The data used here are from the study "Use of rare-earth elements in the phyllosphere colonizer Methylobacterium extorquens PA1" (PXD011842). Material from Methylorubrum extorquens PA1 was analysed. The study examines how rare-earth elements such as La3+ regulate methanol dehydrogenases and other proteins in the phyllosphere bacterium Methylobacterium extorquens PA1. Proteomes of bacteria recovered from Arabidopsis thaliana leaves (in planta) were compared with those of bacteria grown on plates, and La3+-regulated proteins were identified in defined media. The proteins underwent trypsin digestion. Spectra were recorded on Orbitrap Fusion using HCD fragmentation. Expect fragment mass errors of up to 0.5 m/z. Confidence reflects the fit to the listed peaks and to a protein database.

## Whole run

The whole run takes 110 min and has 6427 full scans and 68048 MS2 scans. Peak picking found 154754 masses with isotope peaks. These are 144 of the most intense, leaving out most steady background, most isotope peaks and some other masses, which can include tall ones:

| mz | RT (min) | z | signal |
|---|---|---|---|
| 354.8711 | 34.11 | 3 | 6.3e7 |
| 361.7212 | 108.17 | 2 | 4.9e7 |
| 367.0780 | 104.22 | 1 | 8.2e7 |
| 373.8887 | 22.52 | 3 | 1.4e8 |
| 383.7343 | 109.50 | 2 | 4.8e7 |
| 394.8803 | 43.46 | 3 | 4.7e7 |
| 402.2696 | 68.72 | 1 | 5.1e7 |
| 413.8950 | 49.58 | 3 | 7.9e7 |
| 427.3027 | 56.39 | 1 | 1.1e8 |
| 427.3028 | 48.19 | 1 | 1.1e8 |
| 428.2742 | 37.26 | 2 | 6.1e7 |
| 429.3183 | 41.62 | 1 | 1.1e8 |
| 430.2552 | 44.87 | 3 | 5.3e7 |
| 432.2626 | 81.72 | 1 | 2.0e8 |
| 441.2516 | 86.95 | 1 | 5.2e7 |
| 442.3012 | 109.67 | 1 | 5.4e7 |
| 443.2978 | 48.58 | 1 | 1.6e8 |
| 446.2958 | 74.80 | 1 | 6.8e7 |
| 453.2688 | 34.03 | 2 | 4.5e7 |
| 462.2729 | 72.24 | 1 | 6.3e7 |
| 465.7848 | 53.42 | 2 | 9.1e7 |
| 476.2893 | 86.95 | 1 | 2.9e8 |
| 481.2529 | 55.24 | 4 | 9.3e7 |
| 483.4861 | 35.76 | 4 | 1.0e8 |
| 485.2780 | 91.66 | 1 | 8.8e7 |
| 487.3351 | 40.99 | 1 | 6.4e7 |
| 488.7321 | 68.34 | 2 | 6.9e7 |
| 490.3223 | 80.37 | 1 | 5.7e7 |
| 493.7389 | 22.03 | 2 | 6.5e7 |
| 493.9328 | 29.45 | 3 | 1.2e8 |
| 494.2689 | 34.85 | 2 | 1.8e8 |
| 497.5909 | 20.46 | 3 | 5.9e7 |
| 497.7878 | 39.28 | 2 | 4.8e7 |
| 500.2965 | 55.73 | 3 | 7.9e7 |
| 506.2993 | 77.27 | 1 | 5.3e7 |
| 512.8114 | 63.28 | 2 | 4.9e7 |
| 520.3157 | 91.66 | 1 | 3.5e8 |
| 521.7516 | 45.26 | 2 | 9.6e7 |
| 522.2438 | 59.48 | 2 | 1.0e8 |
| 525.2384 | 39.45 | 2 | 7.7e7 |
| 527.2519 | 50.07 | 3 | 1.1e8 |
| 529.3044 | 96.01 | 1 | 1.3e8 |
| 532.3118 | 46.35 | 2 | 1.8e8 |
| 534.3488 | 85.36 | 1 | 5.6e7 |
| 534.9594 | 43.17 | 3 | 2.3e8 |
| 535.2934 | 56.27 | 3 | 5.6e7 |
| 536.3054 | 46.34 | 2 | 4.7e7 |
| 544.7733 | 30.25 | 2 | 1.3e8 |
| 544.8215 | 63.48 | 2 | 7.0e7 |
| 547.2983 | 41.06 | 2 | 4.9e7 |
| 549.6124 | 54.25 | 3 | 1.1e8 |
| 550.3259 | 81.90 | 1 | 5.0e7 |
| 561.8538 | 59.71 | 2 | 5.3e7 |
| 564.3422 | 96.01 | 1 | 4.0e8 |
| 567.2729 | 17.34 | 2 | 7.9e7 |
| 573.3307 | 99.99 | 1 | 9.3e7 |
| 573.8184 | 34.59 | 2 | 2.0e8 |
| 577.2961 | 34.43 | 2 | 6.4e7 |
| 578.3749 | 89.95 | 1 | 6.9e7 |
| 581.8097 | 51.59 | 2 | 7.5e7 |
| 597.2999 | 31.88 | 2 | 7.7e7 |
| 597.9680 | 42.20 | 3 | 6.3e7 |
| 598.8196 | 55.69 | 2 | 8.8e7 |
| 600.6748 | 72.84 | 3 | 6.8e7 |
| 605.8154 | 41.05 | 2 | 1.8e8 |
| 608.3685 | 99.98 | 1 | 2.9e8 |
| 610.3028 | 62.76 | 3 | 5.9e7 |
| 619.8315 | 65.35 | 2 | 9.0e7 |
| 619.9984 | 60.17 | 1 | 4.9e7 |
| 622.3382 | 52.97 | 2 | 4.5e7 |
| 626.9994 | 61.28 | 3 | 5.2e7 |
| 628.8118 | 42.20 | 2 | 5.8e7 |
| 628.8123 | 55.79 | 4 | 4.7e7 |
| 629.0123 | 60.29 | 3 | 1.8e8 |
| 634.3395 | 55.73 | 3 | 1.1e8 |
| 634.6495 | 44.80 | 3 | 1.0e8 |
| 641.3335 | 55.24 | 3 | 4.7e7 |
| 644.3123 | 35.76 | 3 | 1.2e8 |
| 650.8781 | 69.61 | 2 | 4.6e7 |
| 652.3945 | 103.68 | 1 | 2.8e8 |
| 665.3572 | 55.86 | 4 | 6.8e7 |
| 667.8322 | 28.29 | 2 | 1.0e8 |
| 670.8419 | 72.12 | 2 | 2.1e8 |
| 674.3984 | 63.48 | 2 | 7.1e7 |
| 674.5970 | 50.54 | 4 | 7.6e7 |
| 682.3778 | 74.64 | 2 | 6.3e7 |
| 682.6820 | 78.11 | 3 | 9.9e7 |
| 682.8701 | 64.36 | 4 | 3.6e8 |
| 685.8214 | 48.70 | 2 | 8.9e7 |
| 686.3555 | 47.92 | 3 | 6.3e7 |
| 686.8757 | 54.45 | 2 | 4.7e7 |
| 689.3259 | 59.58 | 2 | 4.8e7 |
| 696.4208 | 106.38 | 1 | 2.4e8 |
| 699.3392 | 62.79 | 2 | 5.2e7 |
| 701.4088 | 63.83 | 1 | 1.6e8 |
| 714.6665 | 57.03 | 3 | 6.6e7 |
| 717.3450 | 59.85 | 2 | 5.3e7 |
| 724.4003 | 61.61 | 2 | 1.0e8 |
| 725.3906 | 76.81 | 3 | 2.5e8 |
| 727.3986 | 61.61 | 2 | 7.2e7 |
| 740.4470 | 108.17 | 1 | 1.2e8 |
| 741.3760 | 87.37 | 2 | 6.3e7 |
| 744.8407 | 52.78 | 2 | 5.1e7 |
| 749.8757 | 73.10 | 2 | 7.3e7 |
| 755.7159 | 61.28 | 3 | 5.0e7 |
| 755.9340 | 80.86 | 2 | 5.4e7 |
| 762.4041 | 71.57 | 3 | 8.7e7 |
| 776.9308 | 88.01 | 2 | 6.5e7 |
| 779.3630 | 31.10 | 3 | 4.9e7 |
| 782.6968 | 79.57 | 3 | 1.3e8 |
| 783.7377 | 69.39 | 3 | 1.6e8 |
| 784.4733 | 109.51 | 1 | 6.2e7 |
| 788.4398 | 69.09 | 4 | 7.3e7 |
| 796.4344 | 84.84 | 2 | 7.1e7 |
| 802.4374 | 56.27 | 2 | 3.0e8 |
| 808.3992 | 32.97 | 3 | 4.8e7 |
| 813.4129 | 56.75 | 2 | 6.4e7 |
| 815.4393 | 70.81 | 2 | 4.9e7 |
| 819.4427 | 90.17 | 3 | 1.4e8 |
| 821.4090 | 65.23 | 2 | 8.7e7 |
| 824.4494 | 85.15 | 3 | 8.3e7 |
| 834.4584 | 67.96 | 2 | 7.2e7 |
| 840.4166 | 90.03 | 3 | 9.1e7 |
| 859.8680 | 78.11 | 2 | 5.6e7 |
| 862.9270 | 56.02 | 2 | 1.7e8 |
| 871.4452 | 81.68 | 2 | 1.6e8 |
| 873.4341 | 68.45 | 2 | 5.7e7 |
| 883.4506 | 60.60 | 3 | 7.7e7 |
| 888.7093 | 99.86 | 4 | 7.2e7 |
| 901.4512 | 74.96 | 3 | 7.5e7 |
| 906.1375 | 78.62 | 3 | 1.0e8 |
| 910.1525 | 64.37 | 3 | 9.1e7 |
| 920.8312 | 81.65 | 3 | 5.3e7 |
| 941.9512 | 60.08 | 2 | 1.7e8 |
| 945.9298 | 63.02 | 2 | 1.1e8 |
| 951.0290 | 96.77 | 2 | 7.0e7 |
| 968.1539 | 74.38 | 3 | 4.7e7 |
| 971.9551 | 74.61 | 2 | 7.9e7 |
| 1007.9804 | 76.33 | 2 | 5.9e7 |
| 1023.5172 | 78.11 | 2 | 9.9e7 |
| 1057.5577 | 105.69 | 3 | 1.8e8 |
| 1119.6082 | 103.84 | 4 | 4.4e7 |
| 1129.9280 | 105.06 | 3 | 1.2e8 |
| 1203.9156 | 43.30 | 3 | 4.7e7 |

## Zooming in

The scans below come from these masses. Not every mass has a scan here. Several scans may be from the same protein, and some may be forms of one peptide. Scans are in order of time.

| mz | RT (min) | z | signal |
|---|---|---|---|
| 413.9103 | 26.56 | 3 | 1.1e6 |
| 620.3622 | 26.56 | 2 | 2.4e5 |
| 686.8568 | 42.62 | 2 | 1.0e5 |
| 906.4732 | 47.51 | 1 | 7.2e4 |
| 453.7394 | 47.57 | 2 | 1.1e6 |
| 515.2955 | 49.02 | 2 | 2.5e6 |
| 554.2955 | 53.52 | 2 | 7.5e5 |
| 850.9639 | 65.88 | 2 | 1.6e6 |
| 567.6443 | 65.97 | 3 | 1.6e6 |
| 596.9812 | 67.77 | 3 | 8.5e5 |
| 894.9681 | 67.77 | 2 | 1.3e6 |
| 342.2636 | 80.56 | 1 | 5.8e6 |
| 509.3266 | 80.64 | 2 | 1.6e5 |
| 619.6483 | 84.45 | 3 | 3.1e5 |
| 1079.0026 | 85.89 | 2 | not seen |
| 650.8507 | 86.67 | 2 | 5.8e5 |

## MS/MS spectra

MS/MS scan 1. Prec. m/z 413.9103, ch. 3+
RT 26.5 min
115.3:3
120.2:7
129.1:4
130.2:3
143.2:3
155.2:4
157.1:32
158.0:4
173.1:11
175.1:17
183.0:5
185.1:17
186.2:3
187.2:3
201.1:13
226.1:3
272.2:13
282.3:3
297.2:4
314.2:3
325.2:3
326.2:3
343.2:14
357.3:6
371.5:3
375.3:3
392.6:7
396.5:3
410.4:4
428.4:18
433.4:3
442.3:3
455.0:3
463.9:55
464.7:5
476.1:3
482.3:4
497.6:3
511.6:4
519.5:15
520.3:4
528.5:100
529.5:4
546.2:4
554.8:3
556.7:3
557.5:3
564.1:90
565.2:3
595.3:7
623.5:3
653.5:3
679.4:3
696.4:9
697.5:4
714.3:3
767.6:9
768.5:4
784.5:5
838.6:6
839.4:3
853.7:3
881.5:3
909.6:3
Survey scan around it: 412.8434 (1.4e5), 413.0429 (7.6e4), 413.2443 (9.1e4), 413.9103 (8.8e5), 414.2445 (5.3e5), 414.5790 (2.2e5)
Peak identities: [(157.1, "a2 or y1-18"), (175.1, "y1"), (185.1, "b2"), (314.2, "b3"), (343.2, "y3"), (428.4, "y8(2+)"), (463.9, "y9(2+)"), (519.5, "y10-18(2+)"), (528.5, "y10(2+)"), (564.1, "y11(2+)"), (696.4, "y6-17"), (697.5, "y6-17 13C"), (784.5, "y7")]
Proposed sequence: LAEAAATLRPAR
Est. probability: 99%

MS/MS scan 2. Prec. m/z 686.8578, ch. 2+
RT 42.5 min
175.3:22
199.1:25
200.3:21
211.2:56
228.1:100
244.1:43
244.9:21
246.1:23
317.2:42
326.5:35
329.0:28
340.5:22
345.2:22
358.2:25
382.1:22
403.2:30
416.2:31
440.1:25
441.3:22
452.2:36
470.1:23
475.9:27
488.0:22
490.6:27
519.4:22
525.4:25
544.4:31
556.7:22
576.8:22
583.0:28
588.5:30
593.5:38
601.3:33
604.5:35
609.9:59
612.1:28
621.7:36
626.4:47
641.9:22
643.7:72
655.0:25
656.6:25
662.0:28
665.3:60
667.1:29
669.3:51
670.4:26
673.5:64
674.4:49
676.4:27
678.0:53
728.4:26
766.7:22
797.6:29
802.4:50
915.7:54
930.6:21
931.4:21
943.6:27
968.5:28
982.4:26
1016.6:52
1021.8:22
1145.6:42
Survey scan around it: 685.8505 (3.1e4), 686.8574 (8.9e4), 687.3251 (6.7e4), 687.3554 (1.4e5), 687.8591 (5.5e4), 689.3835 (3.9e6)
Peak identities: [(175.3, "y1"), (211.2, "b2-17"), (228.1, "b2"), (246.1, "y2"), (317.2, "y3"), (416.2, "y4"), (440.1, "b4-18"), (544.4, "y5"), (673.5, "y6"), (678.0, "precursor-18(2+)"), (802.4, "y7"), (915.7, "y8"), (1016.6, "y9"), (1145.6, "y10")]
Proposed sequence: LNETLEEQVAAR
Est. probability: 99%

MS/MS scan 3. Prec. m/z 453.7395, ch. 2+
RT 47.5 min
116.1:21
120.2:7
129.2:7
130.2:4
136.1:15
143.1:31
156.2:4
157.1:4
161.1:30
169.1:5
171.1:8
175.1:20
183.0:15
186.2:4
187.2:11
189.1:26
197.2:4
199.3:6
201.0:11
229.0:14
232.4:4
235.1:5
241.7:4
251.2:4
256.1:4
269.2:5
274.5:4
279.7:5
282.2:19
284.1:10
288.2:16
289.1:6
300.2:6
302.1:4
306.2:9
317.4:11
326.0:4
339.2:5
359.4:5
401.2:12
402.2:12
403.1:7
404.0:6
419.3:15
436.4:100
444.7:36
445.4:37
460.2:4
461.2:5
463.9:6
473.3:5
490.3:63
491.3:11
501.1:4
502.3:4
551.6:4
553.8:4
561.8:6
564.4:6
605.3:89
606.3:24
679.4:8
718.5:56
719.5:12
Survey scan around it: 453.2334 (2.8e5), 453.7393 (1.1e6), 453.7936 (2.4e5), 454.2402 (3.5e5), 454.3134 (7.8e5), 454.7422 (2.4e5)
Peak identities: [(161.1, "a2"), (171.1, "b2-18"), (175.1, "y1"), (189.1, "b2"), (284.1, "b3-18"), (288.2, "y2-18"), (306.2, "y2"), (401.2, "y3-18 or y7-18(2+)"), (419.3, "y3"), (444.7, "precursor-18(2+)"), (473.3, "y4-17"), (490.3, "y4"), (491.3, "y4 13C"), (605.3, "y5"), (606.3, "y5 13C"), (718.5, "y6"), (719.5, "y6 13C")]
Proposed sequence: STIDALMR
Est. probability: 99%

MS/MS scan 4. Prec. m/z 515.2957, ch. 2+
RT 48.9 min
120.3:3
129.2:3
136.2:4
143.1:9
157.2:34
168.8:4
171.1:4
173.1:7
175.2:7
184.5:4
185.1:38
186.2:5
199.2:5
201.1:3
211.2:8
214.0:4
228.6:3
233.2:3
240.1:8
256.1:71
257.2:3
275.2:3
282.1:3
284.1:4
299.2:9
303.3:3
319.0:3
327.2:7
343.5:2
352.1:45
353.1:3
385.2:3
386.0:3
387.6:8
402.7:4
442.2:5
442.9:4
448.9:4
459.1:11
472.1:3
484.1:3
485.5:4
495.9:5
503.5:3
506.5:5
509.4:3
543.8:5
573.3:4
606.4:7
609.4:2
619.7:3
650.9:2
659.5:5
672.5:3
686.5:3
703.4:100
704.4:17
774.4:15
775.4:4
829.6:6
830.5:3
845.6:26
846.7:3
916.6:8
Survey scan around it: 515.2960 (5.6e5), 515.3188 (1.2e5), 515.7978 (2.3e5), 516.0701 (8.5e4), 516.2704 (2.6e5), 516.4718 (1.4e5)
Peak identities: [(157.2, "a2"), (175.2, "y1"), (185.1, "b2"), (256.1, "b3"), (299.2, "a4"), (327.2, "b4"), (352.1, "y6(2+)"), (385.2, "y3-17"), (442.2, "y4-17"), (459.1, "y4"), (606.4, "y5"), (703.4, "y6"), (704.4, "y6 13C"), (774.4, "y7"), (775.4, "y7 13C"), (845.6, "y8"), (846.7, "y8 13C")]
Proposed sequence: ALAAPFGQVR
Est. probability: 99%

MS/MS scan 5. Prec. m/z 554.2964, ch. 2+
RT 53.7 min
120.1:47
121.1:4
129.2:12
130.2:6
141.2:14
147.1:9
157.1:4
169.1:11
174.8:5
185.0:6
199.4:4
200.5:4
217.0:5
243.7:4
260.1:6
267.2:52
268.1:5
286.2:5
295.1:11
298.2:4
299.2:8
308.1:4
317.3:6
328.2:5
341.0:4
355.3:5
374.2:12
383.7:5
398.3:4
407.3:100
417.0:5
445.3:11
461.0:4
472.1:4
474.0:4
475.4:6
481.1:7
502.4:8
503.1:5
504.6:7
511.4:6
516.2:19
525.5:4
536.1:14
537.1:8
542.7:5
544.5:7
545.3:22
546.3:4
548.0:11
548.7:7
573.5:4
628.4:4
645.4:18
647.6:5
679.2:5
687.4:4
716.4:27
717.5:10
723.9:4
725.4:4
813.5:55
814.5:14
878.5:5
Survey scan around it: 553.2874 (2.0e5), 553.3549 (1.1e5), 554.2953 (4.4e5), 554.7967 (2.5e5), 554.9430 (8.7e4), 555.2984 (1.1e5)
Peak identities: [(129.2, "y1-18"), (147.1, "y1"), (267.2, "a2"), (295.1, "b2"), (299.2, "y3-18"), (317.3, "y3"), (374.2, "y4 or b3-18"), (407.3, "y9(2+)"), (445.3, "y5"), (545.3, "precursor-18(2+)"), (628.4, "y7-17"), (645.4, "y7"), (716.4, "y8"), (717.5, "y8 13C"), (813.5, "y9"), (814.5, "y9 13C")]
Proposed sequence: FFPAEAAGGLK
Est. probability: 99%

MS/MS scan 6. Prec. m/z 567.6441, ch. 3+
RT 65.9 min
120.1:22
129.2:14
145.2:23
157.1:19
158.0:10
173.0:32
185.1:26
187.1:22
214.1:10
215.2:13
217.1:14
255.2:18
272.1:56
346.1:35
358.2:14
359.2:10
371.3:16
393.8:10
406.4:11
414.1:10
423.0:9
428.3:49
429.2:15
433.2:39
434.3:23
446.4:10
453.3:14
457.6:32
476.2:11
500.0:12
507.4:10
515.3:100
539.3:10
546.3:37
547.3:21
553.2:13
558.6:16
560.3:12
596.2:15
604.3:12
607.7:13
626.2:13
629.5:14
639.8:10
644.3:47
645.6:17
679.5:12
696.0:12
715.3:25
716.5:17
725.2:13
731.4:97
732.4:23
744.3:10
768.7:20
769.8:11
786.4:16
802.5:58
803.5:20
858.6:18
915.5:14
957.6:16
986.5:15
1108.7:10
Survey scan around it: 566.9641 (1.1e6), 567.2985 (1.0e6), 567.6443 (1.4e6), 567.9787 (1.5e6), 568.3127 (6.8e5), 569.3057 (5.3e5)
Peak identities: [(145.2, "a2"), (157.1, "y1-18"), (173.0, "b2"), (255.2, "y2-17"), (272.1, "y2"), (371.3, "y3"), (393.8, "b8(2+)"), (428.3, "y4"), (429.2, "y4 13C"), (515.3, "y5 or b5"), (644.3, "y6"), (715.3, "b15(2+) or b7"), (731.4, "y7"), (732.4, "y7 13C"), (786.4, "b8"), (802.5, "y8"), (803.5, "y8 13C"), (915.5, "y9"), (986.5, "y10")]
Proposed sequence: TALTQSIALASESGVPR
Est. probability: 99%

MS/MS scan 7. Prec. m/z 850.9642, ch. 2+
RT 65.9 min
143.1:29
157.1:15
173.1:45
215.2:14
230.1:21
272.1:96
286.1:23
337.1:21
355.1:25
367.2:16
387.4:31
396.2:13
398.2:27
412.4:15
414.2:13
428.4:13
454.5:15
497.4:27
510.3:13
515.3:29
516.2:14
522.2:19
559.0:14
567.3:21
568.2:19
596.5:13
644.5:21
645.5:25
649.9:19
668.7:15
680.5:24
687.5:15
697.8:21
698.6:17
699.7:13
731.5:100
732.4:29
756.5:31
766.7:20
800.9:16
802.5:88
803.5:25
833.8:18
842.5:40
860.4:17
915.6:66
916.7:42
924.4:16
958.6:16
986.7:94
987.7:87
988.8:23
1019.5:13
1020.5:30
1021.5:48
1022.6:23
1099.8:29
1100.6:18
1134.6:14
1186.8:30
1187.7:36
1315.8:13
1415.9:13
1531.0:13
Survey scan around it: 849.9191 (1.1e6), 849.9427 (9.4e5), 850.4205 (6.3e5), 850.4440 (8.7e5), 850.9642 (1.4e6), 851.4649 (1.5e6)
The same neutral mass as scan 6, at another charge and at about the same time. The peaks in common include scan 6's b2, y2, y4, y6, y7, y8, y9 and y10.
Peak identities: [(173.1, "b2"), (272.1, "y2"), (286.1, "b3"), (387.4, "b4"), (428.4, "y4"), (497.4, "b5-18 or y5-18"), (515.3, "y5 or b5"), (644.5, "y6"), (687.5, "a7"), (731.5, "y7"), (732.4, "y7 13C"), (802.5, "y8"), (803.5, "y8 13C"), (842.5, "precursor-18(2+)"), (915.6, "y9"), (916.7, "y9 13C"), (986.7, "y10"), (1099.8, "y11"), (1186.8, "y12"), (1415.9, "y14")]
Proposed sequence: TALTQSIALASESGVPR
Est. probability: 99%

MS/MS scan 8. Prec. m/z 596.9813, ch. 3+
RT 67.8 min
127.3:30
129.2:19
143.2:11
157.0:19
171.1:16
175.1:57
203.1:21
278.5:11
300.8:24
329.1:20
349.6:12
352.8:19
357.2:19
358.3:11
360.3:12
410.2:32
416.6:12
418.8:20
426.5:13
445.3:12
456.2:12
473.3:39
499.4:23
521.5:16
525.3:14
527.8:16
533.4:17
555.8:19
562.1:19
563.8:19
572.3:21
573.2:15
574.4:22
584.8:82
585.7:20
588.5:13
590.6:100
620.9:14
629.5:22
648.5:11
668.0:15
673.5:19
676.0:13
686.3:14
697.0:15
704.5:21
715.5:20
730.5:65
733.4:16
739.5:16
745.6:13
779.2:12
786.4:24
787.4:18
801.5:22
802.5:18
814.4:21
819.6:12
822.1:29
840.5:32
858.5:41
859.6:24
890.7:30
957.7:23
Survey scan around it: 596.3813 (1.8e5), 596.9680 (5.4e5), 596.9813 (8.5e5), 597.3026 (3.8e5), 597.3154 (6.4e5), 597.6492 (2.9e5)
Peak identities: [(175.1, "y1"), (203.1, "b2"), (360.3, "y3"), (416.6, "b9(2+)"), (473.3, "y4"), (572.3, "y5"), (673.5, "y6"), (715.5, "b16(2+)"), (730.5, "y7"), (733.4, "b8"), (801.5, "y8"), (814.4, "b9-18"), (858.5, "y9"), (957.7, "y10")]
Proposed sequence: AMSSVEGAVVGAGTVLNAR
Est. probability: 99%

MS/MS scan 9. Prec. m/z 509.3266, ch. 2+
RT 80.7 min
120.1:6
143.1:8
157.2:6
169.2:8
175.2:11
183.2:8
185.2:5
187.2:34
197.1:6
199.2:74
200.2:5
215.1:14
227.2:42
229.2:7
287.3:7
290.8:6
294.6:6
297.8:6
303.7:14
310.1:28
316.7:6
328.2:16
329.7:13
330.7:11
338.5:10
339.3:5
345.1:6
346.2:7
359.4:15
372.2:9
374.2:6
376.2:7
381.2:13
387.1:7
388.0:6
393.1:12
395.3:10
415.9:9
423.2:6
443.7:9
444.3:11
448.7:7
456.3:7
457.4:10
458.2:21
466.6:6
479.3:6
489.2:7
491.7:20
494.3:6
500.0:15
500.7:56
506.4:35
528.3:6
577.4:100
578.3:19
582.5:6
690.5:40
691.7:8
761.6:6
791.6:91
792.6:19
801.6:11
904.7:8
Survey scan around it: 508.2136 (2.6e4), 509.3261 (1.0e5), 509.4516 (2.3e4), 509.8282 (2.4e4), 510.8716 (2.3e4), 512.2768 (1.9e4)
Peak identities: [(120.1, "imm F"), (157.2, "y1-18"), (175.2, "y1"), (199.2, "a2"), (227.2, "b2"), (229.2, "y2-17"), (328.2, "b3"), (376.2, "y3-17"), (393.1, "y3"), (423.2, "b4-18"), (489.2, "y4-17"), (494.3, "b5-18"), (500.7, "precursor-18(2+)"), (506.4, "y4"), (577.4, "y5"), (578.3, "y5 13C"), (690.5, "y6"), (691.7, "y6 13C"), (791.6, "y7"), (792.6, "y7 13C"), (904.7, "y8")]
Proposed sequence: LLTIAIFAR
Est. probability: 99%

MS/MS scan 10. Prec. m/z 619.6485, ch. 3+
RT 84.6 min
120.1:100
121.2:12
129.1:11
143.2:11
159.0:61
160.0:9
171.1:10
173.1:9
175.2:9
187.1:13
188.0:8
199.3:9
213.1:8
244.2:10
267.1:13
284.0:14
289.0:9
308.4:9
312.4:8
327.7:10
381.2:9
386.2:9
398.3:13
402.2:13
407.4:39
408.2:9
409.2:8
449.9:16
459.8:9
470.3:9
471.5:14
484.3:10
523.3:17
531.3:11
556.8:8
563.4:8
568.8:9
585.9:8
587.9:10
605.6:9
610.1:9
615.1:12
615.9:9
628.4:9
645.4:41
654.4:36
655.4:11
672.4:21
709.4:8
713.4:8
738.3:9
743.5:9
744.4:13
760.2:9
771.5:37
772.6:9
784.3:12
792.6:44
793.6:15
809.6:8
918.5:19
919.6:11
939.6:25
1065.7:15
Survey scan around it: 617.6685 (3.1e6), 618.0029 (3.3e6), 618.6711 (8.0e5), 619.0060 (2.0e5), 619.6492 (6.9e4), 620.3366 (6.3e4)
Peak identities: [(120.1, "imm F"), (129.1, "a1"), (175.2, "y1"), (386.2, "b7(2+)"), (402.2, "y3"), (459.8, "b8(2+)"), (470.3, "y7(2+)"), (531.3, "y4"), (645.4, "y5"), (654.4, "b6-18"), (655.4, "b6-18 13C"), (672.4, "b6"), (771.5, "b7"), (772.6, "b7 13C"), (792.6, "y6"), (793.6, "y6 13C"), (918.5, "b8"), (919.6, "b8 13C"), (939.6, "y7"), (1065.7, "b9")]
Proposed sequence: RAEDLSVFFFNEINR
Est. probability: 99%

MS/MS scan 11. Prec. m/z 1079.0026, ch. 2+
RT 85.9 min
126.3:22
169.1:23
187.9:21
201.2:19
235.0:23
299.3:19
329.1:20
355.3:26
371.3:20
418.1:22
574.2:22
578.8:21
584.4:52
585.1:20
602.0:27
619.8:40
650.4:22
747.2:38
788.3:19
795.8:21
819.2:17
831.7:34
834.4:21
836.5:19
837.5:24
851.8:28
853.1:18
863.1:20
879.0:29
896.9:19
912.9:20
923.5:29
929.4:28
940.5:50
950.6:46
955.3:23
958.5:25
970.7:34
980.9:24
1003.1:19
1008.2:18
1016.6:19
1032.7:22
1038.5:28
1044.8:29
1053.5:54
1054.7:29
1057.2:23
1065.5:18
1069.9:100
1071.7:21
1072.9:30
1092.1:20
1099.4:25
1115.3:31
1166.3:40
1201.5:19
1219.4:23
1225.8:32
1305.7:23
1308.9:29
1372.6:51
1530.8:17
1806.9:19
Peak identities: none made
Proposed sequence: not identified

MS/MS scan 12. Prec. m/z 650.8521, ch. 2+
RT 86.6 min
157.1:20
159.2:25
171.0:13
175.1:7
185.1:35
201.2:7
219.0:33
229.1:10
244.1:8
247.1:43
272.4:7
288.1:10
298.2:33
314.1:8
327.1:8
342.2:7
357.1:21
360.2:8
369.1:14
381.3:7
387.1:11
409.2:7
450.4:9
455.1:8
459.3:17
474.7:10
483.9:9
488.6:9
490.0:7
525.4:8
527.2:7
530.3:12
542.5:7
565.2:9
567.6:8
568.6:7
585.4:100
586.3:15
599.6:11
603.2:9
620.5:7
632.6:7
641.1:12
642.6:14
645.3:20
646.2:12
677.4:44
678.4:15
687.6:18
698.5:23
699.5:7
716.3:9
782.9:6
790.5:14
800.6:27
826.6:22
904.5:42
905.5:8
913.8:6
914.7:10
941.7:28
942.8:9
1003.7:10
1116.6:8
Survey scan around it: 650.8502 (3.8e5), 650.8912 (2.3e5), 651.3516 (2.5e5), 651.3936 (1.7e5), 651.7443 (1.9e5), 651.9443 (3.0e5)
Peak identities: [(157.1, "y1-18"), (175.1, "y1"), (219.0, "a2"), (229.1, "b2-18"), (247.1, "b2"), (288.1, "y2"), (342.2, "b3-18"), (360.2, "b3"), (585.4, "y5"), (603.2, "b5"), (698.5, "y6"), (716.3, "b6"), (826.6, "y7"), (941.7, "y8"), (942.8, "y8 13C")]
Proposed sequence: DMLDQIPTVLR
Est. probability: 99%

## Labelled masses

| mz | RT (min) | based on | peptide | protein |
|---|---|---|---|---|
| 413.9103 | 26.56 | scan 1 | LAEAAATLRPAR | eda |
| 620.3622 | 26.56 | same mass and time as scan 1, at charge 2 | LAEAAATLRPAR | eda |
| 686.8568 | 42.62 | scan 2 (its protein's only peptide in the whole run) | LNETLEEQVAAR | histidine kinase (A0A1S1P712) (rests on one peptide) |
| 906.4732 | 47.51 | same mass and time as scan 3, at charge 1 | STIDALMR | eda |
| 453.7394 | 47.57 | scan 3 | STIDALMR | eda |
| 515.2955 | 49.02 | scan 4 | ALAAPFGQVR | eda |
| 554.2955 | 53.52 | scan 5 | FFPAEAAGGLK | eda |
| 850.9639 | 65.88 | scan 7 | TALTQSIALASESGVPR | Phosphate transport system permease protein (A0A1S1P2V5) |
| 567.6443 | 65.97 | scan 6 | TALTQSIALASESGVPR | Phosphate transport system permease protein (A0A1S1P2V5) |
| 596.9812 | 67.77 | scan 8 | AMSSVEGAVVGAGTVLNAR | eda |
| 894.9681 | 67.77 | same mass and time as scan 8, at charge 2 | AMSSVEGAVVGAGTVLNAR | eda |
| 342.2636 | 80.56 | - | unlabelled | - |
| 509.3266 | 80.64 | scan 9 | LLTIAIFAR | MoxR family ATPase (A0AAX3WCK6) |
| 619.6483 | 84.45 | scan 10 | RAEDLSVFFFNEINR | MoxR family ATPase (A0AAX3WCK6) |
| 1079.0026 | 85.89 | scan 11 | unlabelled | - |
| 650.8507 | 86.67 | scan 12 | DMLDQIPTVLR | Phosphate transport system permease protein (A0A1S1P2V5) |

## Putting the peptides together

- Scans 1, 3, 4, 5 and 8: 5 peptides of 2-dehydro-3-deoxy-phosphogluconate aldolase (eda, A0AAX3WKK6, Methylorubrum extorquens). These scans cover residues 2-9, 55-73, 129-139, 143-152 and 195-206 of its 206 residues.
- Scans 6, 7 and 12: 2 peptides of Phosphate transport system permease protein (BK022_06315, A0A1S1P2V5, Methylorubrum extorquens). These scans cover residues 2-18 and 202-212 of its 324 residues.
- Scans 9 and 10: 2 peptides of MoxR family ATPase (KEC54_23250, A0AAX3WCK6, Methylorubrum extorquens). These scans cover residues 38-46 and 110-124 of its 343 residues.